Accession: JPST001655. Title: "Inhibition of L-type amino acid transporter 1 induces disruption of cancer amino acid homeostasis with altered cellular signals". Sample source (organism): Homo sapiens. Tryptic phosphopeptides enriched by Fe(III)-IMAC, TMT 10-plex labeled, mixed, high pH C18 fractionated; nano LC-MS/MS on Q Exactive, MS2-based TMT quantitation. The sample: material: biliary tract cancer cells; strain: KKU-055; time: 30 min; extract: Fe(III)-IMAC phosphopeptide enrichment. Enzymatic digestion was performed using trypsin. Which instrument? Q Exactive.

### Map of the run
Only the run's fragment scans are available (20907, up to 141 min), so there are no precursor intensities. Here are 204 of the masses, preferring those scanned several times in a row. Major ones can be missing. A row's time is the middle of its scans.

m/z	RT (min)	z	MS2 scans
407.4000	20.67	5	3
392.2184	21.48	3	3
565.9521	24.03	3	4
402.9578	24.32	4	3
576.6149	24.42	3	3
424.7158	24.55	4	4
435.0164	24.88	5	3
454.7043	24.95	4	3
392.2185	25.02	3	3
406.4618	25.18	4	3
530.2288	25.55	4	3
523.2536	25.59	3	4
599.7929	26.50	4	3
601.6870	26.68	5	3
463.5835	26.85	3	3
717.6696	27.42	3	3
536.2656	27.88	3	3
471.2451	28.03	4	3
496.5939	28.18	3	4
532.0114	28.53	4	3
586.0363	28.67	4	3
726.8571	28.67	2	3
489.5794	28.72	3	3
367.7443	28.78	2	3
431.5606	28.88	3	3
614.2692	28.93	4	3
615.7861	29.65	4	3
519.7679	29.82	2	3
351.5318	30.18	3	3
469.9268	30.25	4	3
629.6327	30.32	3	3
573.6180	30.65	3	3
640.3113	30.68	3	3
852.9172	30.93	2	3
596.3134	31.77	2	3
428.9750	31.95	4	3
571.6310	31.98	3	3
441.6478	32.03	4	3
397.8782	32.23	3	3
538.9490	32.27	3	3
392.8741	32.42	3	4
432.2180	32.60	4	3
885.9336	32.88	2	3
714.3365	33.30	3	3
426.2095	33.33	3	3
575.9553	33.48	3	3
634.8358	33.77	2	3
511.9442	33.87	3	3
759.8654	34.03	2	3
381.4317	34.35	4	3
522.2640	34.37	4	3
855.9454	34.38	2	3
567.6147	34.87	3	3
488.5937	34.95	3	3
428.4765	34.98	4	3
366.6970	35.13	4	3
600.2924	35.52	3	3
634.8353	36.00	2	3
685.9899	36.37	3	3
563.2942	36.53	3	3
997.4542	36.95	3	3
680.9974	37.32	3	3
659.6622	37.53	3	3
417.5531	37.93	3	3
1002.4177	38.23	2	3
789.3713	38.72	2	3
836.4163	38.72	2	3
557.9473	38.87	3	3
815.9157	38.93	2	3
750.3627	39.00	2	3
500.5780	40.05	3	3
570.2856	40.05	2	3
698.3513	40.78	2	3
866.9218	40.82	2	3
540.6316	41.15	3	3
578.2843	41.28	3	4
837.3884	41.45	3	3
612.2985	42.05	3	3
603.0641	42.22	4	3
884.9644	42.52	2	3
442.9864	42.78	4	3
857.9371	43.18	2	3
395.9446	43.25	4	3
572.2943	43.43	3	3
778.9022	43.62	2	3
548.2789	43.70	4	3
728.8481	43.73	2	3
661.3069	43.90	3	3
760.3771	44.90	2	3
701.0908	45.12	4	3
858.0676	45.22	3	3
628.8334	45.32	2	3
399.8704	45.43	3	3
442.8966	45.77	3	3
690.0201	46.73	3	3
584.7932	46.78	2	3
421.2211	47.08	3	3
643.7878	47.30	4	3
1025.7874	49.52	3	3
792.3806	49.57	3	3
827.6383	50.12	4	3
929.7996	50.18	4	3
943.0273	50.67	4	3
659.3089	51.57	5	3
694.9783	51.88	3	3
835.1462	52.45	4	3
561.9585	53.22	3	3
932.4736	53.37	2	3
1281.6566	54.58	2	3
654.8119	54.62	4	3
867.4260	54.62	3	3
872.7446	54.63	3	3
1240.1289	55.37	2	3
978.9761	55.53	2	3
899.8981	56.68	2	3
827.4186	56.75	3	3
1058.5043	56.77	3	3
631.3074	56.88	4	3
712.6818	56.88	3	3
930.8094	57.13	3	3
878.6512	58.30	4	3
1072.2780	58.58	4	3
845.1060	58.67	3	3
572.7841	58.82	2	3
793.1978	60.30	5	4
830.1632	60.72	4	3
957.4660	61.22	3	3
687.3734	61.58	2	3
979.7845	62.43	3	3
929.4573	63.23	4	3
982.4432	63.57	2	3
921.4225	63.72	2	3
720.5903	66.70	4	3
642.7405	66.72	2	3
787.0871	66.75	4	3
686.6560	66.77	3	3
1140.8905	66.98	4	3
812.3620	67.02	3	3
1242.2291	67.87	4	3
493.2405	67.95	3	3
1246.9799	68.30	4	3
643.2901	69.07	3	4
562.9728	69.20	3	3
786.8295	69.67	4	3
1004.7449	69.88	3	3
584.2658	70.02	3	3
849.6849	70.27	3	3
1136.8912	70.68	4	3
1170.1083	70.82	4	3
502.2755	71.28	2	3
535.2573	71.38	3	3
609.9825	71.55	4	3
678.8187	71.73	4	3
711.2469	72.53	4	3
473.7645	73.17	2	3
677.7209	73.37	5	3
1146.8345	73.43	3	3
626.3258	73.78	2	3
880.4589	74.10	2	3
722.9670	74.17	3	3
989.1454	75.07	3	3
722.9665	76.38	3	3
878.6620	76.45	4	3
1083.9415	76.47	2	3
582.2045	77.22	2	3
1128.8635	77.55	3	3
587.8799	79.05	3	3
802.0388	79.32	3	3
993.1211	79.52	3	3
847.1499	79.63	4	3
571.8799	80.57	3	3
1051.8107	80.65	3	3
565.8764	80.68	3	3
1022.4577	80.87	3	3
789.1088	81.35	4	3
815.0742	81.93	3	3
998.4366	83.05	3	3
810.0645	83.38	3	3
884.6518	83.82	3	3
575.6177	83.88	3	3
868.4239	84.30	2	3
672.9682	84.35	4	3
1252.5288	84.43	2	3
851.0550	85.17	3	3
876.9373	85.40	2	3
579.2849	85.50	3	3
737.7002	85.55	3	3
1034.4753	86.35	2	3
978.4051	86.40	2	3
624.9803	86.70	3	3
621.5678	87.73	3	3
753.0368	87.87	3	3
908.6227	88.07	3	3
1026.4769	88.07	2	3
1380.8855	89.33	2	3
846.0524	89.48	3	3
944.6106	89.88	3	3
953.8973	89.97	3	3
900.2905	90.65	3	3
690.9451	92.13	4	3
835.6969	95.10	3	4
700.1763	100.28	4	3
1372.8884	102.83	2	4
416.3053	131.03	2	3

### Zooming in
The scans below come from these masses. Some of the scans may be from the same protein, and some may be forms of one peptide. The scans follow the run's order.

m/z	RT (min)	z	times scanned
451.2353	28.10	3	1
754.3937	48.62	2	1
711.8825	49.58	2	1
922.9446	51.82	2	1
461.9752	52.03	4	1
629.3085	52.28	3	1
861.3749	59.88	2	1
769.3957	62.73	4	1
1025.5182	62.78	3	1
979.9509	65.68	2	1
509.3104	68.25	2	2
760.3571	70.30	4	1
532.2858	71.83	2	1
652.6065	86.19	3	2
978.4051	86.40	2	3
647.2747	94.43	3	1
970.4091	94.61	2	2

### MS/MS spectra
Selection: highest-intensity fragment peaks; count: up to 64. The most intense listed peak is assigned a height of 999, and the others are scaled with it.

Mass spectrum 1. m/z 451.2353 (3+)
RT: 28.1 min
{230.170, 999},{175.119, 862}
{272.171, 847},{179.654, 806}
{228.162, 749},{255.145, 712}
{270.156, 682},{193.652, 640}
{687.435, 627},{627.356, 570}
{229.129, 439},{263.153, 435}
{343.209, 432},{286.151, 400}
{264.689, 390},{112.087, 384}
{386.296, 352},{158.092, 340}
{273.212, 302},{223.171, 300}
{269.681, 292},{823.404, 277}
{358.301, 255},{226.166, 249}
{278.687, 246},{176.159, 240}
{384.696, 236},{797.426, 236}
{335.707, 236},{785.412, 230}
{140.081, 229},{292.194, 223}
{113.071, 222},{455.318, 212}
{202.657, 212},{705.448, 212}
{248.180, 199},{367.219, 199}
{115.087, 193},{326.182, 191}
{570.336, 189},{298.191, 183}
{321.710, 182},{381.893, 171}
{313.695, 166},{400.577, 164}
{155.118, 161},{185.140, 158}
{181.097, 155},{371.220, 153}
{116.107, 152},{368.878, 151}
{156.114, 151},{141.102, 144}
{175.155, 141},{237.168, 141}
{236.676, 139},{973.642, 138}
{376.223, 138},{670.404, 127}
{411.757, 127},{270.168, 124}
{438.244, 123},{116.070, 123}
Matched peaks: no ion series assigned
Sequences that fit: no peptide assigned

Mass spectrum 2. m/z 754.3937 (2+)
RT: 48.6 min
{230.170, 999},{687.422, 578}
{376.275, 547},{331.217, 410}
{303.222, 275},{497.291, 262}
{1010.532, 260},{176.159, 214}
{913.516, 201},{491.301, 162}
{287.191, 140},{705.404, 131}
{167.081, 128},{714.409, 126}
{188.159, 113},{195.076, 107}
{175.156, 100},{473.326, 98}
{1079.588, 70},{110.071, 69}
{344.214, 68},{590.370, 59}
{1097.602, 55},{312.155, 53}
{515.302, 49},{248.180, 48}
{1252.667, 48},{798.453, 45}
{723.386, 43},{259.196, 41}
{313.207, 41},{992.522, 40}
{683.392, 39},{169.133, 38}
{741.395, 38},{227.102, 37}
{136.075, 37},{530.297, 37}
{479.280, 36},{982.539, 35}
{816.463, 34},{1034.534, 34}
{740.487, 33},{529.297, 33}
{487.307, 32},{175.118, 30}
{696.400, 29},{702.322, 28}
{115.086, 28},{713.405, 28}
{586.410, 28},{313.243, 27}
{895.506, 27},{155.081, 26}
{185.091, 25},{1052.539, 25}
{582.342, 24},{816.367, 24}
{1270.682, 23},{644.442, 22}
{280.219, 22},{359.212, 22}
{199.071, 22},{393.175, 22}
Matched peaks:
  376.275 y1+ +K[TMT6plex]
  491.301 y2+ +D
  590.370 y3+ +V
  687.422 y4+ +P
  344.214 y4++
  816.463 y5+ +E
  913.516 y6+ +P
  331.217 b1+ +[TMT6plex]-T
  798.453 y5-H2O+
  895.506 y6-H2O+
  982.539 y7-H3PO4+
  1079.588 y8-H3PO4+
  497.291 b3-H3PO4+
  723.386 b5-H3PO4+
  1034.534 b8-H3PO4+
  303.222 a1+
  705.404 p-H3PO4++
  227.102 int(PE)
  312.155 int(PVD)
  230.170 cleaved tag
Sequences that fit:
  [TMT6plex]-TPS[Phospho]PEPVDK[TMT6plex], probability 0.95

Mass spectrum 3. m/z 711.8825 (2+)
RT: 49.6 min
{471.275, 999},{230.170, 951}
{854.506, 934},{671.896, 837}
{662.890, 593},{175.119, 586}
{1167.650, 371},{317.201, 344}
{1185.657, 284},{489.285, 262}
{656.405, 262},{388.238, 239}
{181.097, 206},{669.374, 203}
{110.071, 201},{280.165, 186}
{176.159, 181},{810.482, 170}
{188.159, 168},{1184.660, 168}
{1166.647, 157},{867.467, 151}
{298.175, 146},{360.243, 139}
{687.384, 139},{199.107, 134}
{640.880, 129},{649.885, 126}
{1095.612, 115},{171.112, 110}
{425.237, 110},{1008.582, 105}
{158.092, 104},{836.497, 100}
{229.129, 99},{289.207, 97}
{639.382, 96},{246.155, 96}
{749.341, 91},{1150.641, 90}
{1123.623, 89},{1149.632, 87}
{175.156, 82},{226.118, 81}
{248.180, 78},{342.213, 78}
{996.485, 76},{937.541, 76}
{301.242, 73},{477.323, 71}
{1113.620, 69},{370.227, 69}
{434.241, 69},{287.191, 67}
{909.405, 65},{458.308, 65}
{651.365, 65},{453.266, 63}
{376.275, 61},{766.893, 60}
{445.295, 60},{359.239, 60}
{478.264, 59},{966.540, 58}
Matched peaks:
  175.119 y1+ +R
  246.155 y2+ +A
  359.239 y3+ +I
  458.308 y4+ +V
  656.405 y6+ +PT
  854.506 y8+ +PT
  317.201 b1+ +[TMT6plex]-S
  388.238 b2+ +A
  158.092 y1-NH3+
  229.129 y2-NH3+
  342.213 y3-NH3+
  639.382 y6-NH3+
  836.497 y8-H2O+
  937.541 y9-H3PO4+
  1008.582 y10-H3PO4+
  370.227 b2-H2O+
  471.275 b3-H3PO4+
  669.374 b5-H3PO4+
  749.341 b5-H2O+
  867.467 b7-H3PO4+
  966.540 b8-H3PO4+
  289.207 a1+
  360.243 a2+
  662.890 p-H3PO4++
  171.112 int(PT-CO)
  181.097 int(PT-H2O)
  199.107 int(PT)
  280.165 int(PTV-H2O)
  298.175 int(PTV)
  230.170 cleaved tag
Sequences that fit:
  [TMT6plex]-SAT[Phospho]PTPTVIAR, probability 0.98

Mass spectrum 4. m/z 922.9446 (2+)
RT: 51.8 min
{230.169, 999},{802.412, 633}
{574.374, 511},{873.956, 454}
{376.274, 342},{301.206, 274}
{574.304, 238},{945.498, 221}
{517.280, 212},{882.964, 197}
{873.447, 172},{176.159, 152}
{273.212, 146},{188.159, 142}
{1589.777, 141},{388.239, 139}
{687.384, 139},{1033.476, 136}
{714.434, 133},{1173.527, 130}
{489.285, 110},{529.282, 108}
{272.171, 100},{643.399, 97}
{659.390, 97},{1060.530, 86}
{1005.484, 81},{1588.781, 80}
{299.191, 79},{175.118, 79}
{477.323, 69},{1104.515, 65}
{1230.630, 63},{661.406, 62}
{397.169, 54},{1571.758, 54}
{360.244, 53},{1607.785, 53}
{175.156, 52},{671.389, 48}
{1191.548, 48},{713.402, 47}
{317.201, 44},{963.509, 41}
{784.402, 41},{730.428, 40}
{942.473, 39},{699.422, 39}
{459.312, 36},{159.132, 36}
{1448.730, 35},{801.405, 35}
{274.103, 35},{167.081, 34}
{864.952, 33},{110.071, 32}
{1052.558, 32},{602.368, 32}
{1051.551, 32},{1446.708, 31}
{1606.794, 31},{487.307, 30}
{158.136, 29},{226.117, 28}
Matched peaks:
  376.274 y1+ +K[TMT6plex]
  477.323 y2+ +T
  574.374 y3+ +P
  301.206 b1+ +[TMT6plex]-A
  388.239 b2+ +S
  517.280 b3+ +E
  574.304 b4+ +G
  687.384 b5+ +L
  802.412 b6+ +D
  873.447 b7+ +A
  1033.476 b8+ +C[Carbamidomethyl]
  1104.515 b9+ +A
  459.312 y2-H2O+
  643.399 y4-H3PO4+
  714.434 y5-H3PO4+
  945.498 y7-H3PO4+
  1060.530 y8-H3PO4+
  1230.630 y10-H3PO4+
  1446.708 y12-H3PO4+
  784.402 b6-H2O+
  1173.527 b10-H3PO4+
  273.212 a1+
  360.244 a2+
  489.285 a3+
  659.390 a5+
  1005.484 a8+
  873.956 p-H3PO4++
  274.103 int(SEG)
  230.169 cleaved tag
Sequences that fit:
  [TMT6plex]-ASEGLDAC[Carbamidomethyl]AS[Phospho]PTK[TMT6plex], probability 0.99

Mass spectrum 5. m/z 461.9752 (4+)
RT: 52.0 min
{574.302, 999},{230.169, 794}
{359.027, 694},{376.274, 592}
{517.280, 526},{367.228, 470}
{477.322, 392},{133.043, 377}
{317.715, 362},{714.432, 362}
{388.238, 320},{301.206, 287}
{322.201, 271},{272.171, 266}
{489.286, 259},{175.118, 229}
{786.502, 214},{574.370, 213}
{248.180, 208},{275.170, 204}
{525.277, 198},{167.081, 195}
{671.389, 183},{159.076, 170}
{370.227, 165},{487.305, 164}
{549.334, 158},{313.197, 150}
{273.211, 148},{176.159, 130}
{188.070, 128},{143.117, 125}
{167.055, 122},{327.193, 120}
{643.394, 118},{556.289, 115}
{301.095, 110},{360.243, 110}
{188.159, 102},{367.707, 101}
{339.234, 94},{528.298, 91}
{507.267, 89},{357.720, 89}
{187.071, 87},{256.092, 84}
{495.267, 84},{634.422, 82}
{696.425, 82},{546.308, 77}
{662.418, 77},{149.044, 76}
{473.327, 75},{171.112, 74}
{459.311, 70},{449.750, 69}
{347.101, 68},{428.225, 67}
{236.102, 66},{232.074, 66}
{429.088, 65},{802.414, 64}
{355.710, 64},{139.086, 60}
Same neutral mass as scan 4, in a different charge state and at about the same time. Recurring here: scan 4's b1+, b2+, b3+, b4+, b6+, y1+, y2+ and y3+.
Matched peaks:
  376.274 y1+ +K[TMT6plex]
  477.322 y2+ +T
  574.370 y3+ +P
  301.206 b1+ +[TMT6plex]-A
  388.238 b2+ +S
  517.280 b3+ +E
  574.302 b4+ +G
  802.414 b6+ +LD
  459.311 y2-H2O+
  643.394 y4-H3PO4+
  322.201 y4-H3PO4++
  714.432 y5-H3PO4+
  357.720 y5-H3PO4++
  370.227 b2-H2O+
  556.289 b4-H2O+
  273.211 a1+
  360.243 a2+
  489.286 a3+
  546.308 a4+
  143.117 int(GL-CO)
  159.076 int(EG-CO)
  171.112 int(GL)
  187.071 int(EG)
  232.074 int(AC[Carbamidomethyl])
  347.101 int(DAC[Carbamidomethyl])
  133.043 immonium C(cam)
  230.169 cleaved tag
Sequences that fit:
  [TMT6plex]-ASEGLDAC[Carbamidomethyl]AS[Phospho]PTK[TMT6plex], probability 0.99

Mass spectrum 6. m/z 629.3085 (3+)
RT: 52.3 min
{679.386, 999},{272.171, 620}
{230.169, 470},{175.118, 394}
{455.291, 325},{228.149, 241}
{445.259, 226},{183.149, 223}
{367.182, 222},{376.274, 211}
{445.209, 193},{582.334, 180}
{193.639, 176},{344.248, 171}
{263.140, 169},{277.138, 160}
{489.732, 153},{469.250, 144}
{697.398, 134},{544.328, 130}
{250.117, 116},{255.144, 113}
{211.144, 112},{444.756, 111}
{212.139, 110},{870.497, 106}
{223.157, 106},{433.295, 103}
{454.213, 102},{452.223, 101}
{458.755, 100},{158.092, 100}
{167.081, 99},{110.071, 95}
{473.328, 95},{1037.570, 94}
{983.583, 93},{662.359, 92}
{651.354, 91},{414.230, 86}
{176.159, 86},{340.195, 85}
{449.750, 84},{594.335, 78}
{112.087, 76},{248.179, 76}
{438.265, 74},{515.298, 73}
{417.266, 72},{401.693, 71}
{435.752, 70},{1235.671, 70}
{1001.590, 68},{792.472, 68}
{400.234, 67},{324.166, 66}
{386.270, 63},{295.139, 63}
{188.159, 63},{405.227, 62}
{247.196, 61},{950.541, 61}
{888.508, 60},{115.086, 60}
Matched peaks:
  175.118 y1+ +R
  272.171 y2+ +P
  386.270 b1+ +[TMT6plex]-R
  193.639 b1++
  277.138 b2++ +S[Phospho]
  158.092 y1-NH3+
  255.144 y2-NH3+
  469.250 y4-H3PO4+
  582.334 y5-H3PO4+
  679.386 y6-H3PO4+
  340.195 y6-H3PO4++
  792.472 y7-H3PO4+
  950.541 y9-H3PO4+
  1037.570 y10-H3PO4+
  1235.671 y12-H3PO4+
  455.291 b2-H3PO4+
  228.149 b2-H3PO4++
  367.182 b4-H2O++
  414.230 b6-H3PO4++
  454.213 b6-H2O++
  449.750 b7-H3PO4++
  489.732 b7-H2O++
  183.149 int(IP-CO)
  211.144 int(IP)
  112.087 immonium R-NH3
  230.169 cleaved tag
Sequences that fit:
  [TMT6plex]-RS[Phospho]PTSSAIPLQS[Phospho]PR, probability 0.99

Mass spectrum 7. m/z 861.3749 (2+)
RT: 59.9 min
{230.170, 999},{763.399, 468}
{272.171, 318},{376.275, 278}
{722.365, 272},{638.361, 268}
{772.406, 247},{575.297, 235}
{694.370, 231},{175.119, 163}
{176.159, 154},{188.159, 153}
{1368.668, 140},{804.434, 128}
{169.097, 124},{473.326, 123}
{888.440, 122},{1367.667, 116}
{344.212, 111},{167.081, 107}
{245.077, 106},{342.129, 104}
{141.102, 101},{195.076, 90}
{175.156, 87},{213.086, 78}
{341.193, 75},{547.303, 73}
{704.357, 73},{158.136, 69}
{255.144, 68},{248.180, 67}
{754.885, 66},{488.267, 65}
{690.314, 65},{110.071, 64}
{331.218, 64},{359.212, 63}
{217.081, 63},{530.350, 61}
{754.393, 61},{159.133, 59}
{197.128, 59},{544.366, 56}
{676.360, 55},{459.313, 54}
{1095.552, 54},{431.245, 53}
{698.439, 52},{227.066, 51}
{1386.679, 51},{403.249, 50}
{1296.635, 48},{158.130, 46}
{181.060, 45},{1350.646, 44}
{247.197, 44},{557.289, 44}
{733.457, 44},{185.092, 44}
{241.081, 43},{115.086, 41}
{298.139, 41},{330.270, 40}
Matched peaks:
  175.119 y1+ +R
  272.171 y2+ +P
  344.212 b1+ +[TMT6plex]-N
  431.245 b2+ +S
  488.267 b3+ +G
  575.297 b4+ +S
  722.365 b5+ +F
  255.144 y2-NH3+
  341.193 y3-H3PO4+
  638.361 y6-H3PO4+
  557.289 b4-H2O+
  704.357 b5-H2O+
  888.440 b7-H3PO4+
  403.249 a2+
  547.303 a4+
  694.370 a5+
  230.170 cleaved tag
Sequences that fit:
  [TMT6plex]-NSGSFPS[Phospho]PSIS[Phospho]PR, probability 0.95

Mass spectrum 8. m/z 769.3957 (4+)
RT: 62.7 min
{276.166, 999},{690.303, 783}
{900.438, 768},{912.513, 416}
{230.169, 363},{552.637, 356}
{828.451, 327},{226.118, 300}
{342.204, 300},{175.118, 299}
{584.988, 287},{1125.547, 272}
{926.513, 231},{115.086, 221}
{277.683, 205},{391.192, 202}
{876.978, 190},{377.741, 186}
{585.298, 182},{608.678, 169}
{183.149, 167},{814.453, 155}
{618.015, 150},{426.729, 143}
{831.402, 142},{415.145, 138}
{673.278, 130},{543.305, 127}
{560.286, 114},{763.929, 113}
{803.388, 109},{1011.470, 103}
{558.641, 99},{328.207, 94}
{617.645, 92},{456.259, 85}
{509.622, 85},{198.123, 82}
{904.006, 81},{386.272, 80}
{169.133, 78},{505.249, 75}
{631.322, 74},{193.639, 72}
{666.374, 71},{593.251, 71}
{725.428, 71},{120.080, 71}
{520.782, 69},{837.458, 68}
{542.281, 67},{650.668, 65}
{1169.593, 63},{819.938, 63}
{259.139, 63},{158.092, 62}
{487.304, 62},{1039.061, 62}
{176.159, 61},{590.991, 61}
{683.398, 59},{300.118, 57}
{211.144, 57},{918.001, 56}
Matched peaks:
  175.118 y1+ +R
  276.166 y2+ +T
  391.192 y3+ +D
  593.251 y5+ +SD
  690.303 y6+ +P
  803.388 y7+ +L
  900.438 y8+ +P
  1125.547 y10+ +PQ
  386.272 b1+ +[TMT6plex]-R
  193.639 b1++
  505.249 b6++
  542.281 b9+++ +EEK[TMT6plex]
  585.298 b10+++ +E
  617.645 b11+++ +P
  650.668 b12+++ +V
  158.092 y1-NH3+
  259.139 y2-NH3+
  673.278 y6-NH3+
  1011.470 y9-NH3+
  277.683 b3-H3PO4++
  683.398 b4-H3PO4+
  342.204 b4-H3PO4++
  456.259 b6-H3PO4++
  520.782 b7-H3PO4++
  1169.593 b8-H3PO4+
  763.929 b9-H3PO4++
  828.451 b10-H3PO4++
  876.978 b11-H3PO4++
  926.513 b12-H3PO4++
  1039.061 b14-H3PO4++
  183.149 int(PL-CO)
  198.123 int(PQ-CO)
  211.144 int(PL)
  226.118 int(PQ)
  300.118 int(PSD)
  415.145 int(PSDD)
  487.304 int(EK[TMT6plex])
  230.169 cleaved tag
Sequences that fit:
  [TMT6plex]-RVS[Phospho]EVEEEK[TMT6plex]EPVPQPLPSDDTR, probability 0.90

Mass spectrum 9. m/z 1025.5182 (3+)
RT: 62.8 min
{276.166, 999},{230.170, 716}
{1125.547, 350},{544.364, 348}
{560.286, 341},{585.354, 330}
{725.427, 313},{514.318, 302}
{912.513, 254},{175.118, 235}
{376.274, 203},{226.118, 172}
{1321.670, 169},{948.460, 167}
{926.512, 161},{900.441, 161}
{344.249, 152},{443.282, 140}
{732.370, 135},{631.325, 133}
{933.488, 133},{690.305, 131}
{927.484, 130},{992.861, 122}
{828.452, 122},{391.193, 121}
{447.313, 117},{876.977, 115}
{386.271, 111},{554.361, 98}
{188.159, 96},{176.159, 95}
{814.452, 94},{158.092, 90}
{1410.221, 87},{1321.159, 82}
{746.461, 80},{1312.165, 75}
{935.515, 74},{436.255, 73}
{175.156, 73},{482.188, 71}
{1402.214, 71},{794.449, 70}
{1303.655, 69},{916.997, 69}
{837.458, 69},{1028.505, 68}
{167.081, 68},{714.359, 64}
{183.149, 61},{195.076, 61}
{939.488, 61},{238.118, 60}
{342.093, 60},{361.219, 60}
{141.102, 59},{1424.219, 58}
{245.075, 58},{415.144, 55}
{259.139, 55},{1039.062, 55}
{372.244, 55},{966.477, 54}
The same neutral mass as scan 8, at another charge and at about the same time. The peaks in common include scan 8's b1+, y1+, y2+, y3+, y6+, y8+ and y10+.
Matched peaks:
  175.118 y1+ +R
  276.166 y2+ +T
  391.193 y3+ +D
  690.305 y6+ +PSD
  900.441 y8+ +PL
  1028.505 y9+ +Q
  1125.547 y10+ +P
  1321.670 y12+ +PV
  386.271 b1+ +[TMT6plex]-R
  158.092 y1-NH3+
  259.139 y2-NH3+
  1303.655 y12-H2O+
  554.361 b3-H3PO4+
  828.452 b10-H3PO4++
  876.977 b11-H3PO4++
  926.512 b12-H3PO4++
  1039.062 b14-H3PO4++
  992.861 p-H3PO4+++
  415.144 int(PSDD)
  436.255 int(PQPL)
  230.170 cleaved tag
Sequences that fit:
  [TMT6plex]-RVS[Phospho]EVEEEK[TMT6plex]EPVPQPLPSDDTR, probability 0.99

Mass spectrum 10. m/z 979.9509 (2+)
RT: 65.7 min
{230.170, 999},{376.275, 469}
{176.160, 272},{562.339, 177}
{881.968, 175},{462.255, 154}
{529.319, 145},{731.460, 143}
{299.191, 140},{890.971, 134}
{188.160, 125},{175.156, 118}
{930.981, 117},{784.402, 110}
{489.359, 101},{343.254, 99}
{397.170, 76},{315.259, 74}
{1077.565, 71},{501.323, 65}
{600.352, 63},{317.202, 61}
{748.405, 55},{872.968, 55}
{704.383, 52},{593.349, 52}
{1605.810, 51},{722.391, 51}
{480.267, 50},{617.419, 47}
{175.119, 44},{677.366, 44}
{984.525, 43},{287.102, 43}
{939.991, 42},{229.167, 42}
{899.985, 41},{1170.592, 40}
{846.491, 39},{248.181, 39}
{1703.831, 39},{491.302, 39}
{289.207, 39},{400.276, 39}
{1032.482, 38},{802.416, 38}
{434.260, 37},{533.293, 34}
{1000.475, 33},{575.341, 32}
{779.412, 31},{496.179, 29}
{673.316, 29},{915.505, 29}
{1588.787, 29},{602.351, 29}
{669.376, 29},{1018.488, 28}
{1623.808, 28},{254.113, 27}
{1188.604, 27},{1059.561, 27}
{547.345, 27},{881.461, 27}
Matched peaks:
  376.275 y1+ +K[TMT6plex]
  489.359 y2+ +L
  617.419 y3+ +Q
  731.460 y4+ +N
  846.491 y5+ +D
  397.170 b1+ +[TMT6plex]-S[Phospho]
  673.316 b3+ +YL
  915.505 y6-H3PO4+
  1059.561 y8-H3PO4+
  1188.604 y9-H3PO4+
  462.255 b2-H3PO4+
  575.341 b3-H3PO4+
  704.383 b4-H3PO4+
  230.170 cleaved tag
Sequences that fit:
  [TMT6plex]-S[Phospho]YLEGSS[Phospho]DNQLK[TMT6plex], probability 0.55
  [TMT6plex]-SYLEGS[Phospho]S[Phospho]DNQLK[TMT6plex], probability 0.30
  [TMT6plex]-S[Phospho]YLEGS[Phospho]SDNQLK[TMT6plex], probability 0.15

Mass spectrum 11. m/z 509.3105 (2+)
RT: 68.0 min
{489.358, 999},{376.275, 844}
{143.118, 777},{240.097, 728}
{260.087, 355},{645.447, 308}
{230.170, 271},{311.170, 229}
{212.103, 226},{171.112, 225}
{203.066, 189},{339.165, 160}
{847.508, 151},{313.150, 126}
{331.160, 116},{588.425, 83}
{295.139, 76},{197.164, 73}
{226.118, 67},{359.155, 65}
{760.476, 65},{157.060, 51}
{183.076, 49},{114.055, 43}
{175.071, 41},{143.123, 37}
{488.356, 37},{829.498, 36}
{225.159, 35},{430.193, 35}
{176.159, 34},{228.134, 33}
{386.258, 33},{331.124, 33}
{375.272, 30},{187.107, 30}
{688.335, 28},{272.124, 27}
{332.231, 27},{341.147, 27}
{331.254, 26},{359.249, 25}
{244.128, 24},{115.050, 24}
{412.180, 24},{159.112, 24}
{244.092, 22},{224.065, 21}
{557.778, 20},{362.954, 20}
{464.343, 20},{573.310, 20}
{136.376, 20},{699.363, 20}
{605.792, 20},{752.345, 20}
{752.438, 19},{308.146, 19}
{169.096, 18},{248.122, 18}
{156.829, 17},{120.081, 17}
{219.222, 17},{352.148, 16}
Matched peaks: no ion series assigned
Sequences that fit: unknown

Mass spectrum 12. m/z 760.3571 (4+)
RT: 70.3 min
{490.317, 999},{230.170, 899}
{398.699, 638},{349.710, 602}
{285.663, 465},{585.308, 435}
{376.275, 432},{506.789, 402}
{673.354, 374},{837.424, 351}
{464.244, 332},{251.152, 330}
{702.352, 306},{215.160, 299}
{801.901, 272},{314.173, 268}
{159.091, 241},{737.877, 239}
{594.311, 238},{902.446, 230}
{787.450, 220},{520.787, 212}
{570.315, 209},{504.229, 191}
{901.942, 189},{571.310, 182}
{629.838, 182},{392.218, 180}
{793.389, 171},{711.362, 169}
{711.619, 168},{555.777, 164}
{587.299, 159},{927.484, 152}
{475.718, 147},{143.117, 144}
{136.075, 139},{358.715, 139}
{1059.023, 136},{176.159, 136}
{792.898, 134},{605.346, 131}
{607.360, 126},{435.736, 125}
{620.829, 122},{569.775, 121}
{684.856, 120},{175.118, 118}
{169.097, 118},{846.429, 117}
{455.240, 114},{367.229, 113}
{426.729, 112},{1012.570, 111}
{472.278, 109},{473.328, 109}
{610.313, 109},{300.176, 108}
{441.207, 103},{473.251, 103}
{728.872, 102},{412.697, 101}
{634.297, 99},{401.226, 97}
Matched peaks:
  376.275 y1+ +K[TMT6plex]
  490.317 y3+ +GG
  605.346 y4+ +D
  251.152 b2++ +[TMT6plex]-RD
  412.697 b5++ +S[Phospho]GV
  441.207 b6++ +G
  569.775 b9++ +SGL
  634.297 b10++ +E
  787.450 y6-H3PO4+
  472.278 y7-H3PO4++
  629.838 y9-H3PO4++
  673.354 y10-H3PO4++
  737.877 y11-H3PO4++
  801.901 y12-H3PO4++
  837.424 y13-H3PO4++
  901.942 y14-H3PO4++
  1059.023 y18-H3PO4++
  570.315 b3-H3PO4+
  285.663 b3-H3PO4++
  314.173 b4-H3PO4++
  392.218 b6-H3PO4++
  435.736 b7-H3PO4++
  475.718 b7-H2O++
  927.484 b8-H3PO4+
  464.244 b8-H3PO4++
  504.229 b8-H2O++
  520.787 b9-H3PO4++
  585.308 b10-H3PO4++
  620.829 b11-H3PO4++
  684.856 b12-H3PO4++
  792.898 b14-H3PO4++
  159.091 immonium W
  230.170 cleaved tag
  902.446 y14-H3PO4++ iso1
Sequences that fit:
  [TMT6plex]-RDS[Phospho]GVGSGLEAQESWERLS[Phospho]DGGK[TMT6plex], probability 0.99

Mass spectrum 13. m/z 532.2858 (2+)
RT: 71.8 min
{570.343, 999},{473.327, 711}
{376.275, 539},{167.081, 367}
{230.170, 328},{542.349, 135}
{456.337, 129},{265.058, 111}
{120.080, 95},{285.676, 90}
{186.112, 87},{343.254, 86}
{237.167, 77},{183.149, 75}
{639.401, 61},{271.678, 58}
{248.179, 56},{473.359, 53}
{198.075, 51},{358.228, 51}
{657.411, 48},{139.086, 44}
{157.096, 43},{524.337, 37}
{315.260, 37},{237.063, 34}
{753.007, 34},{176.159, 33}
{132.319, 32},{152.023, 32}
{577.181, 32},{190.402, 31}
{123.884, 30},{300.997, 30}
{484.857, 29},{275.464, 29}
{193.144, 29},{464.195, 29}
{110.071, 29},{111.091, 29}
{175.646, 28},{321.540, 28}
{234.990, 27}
Matched peaks: no ion series assigned
Sequences that fit: no peptide assigned

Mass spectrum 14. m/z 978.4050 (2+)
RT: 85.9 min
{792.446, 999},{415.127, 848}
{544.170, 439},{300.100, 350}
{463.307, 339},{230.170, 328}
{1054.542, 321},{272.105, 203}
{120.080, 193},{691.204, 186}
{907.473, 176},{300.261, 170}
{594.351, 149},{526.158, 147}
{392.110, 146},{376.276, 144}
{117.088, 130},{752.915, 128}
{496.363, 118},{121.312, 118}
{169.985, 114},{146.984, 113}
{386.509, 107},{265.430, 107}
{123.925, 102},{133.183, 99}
Matched peaks:
  376.276 y1+ +K[TMT6plex]
  463.307 y2+ +S
  594.351 y3+ +M
  792.446 y5+ +PT
  907.473 y6+ +D
  1054.542 y7+ +F
  300.100 b3-H3PO4+
  415.127 b4-H3PO4+
  544.170 b5-H3PO4+
  691.204 b6-H3PO4+
  392.110 int(DEM[Oxidation])
  120.080 immonium F
  230.170 cleaved tag
Sequences that fit:
  [Acetyl]-MS[Phospho]GDEM[Oxidation]IFDPTMSK[TMT6plex], probability 0.99

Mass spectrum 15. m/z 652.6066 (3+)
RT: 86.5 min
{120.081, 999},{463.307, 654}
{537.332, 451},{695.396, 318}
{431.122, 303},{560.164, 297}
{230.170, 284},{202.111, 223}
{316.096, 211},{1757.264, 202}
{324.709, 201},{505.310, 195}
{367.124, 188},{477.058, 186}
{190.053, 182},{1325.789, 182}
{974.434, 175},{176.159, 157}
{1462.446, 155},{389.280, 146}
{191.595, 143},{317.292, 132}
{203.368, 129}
Matched peaks:
  463.307 y2+ +SK[TMT6plex]
  695.396 y4+ +TM
  190.053 b1+ +[Acetyl]-M[Oxidation]
  316.096 b3-H3PO4+
  431.122 b4-H3PO4+
  560.164 b5-H3PO4+
  120.081 immonium F
  230.170 cleaved tag
Sequences that fit:
  [Acetyl]-M[Oxidation]S[Phospho]GDEMIFDPTMSK[TMT6plex], probability 0.90

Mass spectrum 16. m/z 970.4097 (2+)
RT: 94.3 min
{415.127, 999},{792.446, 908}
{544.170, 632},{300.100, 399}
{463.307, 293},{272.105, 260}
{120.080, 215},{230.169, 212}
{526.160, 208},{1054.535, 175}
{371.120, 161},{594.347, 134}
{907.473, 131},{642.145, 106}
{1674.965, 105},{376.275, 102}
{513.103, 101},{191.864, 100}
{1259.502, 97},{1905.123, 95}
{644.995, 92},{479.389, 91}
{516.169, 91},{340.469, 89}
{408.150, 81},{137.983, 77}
Compared with scan 14, the neutral mass is about 15.99 Da lighter. The peaks in common include that scan's y1+, y2+, y3+, y5+, y6+ and y7+.
Matched peaks:
  376.275 y1+ +K[TMT6plex]
  463.307 y2+ +S
  594.347 y3+ +M
  792.446 y5+ +PT
  907.473 y6+ +D
  1054.535 y7+ +F
  513.103 b4+
  642.145 b5+ +E
  300.100 b3-H3PO4+
  415.127 b4-H3PO4+
  544.170 b5-H3PO4+
  120.080 immonium F
  230.169 cleaved tag
Sequences that fit:
  [Acetyl]-MS[Phospho]GDEMIFDPTMSK[TMT6plex], probability 0.99

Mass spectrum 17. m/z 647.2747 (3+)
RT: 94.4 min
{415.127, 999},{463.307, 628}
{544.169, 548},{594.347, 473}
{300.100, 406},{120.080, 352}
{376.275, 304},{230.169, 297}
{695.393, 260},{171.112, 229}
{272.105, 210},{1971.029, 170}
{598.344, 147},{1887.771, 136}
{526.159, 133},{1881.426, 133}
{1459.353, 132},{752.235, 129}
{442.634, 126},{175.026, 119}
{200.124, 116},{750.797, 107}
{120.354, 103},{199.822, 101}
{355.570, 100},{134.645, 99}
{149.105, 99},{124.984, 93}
Same neutral mass as scan 16, at another charge and at about the same time. Recurring here: scan 16's y1+, y2+ and y3+.
Matched peaks:
  376.275 y1+ +K[TMT6plex]
  463.307 y2+ +S
  594.347 y3+ +M
  695.393 y4+ +T
  300.100 b3-H3PO4+
  415.127 b4-H3PO4+
  544.169 b5-H3PO4+
  120.080 immonium F
  230.169 cleaved tag
Sequences that fit:
  [Acetyl]-MS[Phospho]GDEMIFDPTMSK[TMT6plex], probability 0.99

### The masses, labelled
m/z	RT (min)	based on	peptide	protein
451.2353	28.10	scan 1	unassigned	-
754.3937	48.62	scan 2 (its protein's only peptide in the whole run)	[TMT6plex]-TPS[Phospho]PEPVDK[TMT6plex]	NISCH (rests on one peptide)
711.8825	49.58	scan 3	[TMT6plex]-SAT[Phospho]PTPTVIAR	ZNF516
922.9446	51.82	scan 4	[TMT6plex]-ASEGLDAC[Carbamidomethyl]AS[Phospho]PTK[TMT6plex]	ZNF516
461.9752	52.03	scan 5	[TMT6plex]-ASEGLDAC[Carbamidomethyl]AS[Phospho]PTK[TMT6plex]	ZNF516
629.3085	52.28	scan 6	[TMT6plex]-RS[Phospho]PTSSAIPLQS[Phospho]PR	MTUS1
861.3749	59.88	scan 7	[TMT6plex]-NSGSFPS[Phospho]PSIS[Phospho]PR	MTUS1
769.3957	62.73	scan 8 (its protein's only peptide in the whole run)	[TMT6plex]-RVS[Phospho]EVEEEK[TMT6plex]EPVPQPLPSDDTR	SART1 (rests on one peptide)
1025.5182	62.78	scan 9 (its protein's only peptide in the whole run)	[TMT6plex]-RVS[Phospho]EVEEEK[TMT6plex]EPVPQPLPSDDTR	SART1 (rests on one peptide)
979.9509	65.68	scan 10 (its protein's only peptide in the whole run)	[TMT6plex]-S[Phospho]YLEGSS[Phospho]DNQLK[TMT6plex] (site uncertain)	DDX20 (rests on one peptide)
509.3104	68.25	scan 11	unassigned	-
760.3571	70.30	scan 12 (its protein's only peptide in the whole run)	[TMT6plex]-RDS[Phospho]GVGSGLEAQESWERLS[Phospho]DGGK[TMT6plex]	SCAP (rests on one peptide)
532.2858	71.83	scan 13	unassigned	-
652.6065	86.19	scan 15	[Acetyl]-M[Oxidation]S[Phospho]GDEMIFDPTMSK[TMT6plex]	EIF2S2
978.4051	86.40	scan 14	[Acetyl]-MS[Phospho]GDEM[Oxidation]IFDPTMSK[TMT6plex]	EIF2S2
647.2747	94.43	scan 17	[Acetyl]-MS[Phospho]GDEMIFDPTMSK[TMT6plex]	EIF2S2
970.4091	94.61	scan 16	[Acetyl]-MS[Phospho]GDEMIFDPTMSK[TMT6plex]	EIF2S2

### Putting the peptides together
- Scans 3, 4 and 5: 2 peptides of Zinc finger protein 516 (ZNF516, Q92618). These scans cover residues 107-119 and 928-938 of its 1163 residues.
- Scans 6 and 7: 2 peptides of Microtubule-associated tumor suppressor 1 (MTUS1, Q9ULD2). These scans cover residues 1244-1270 of its 1270 residues.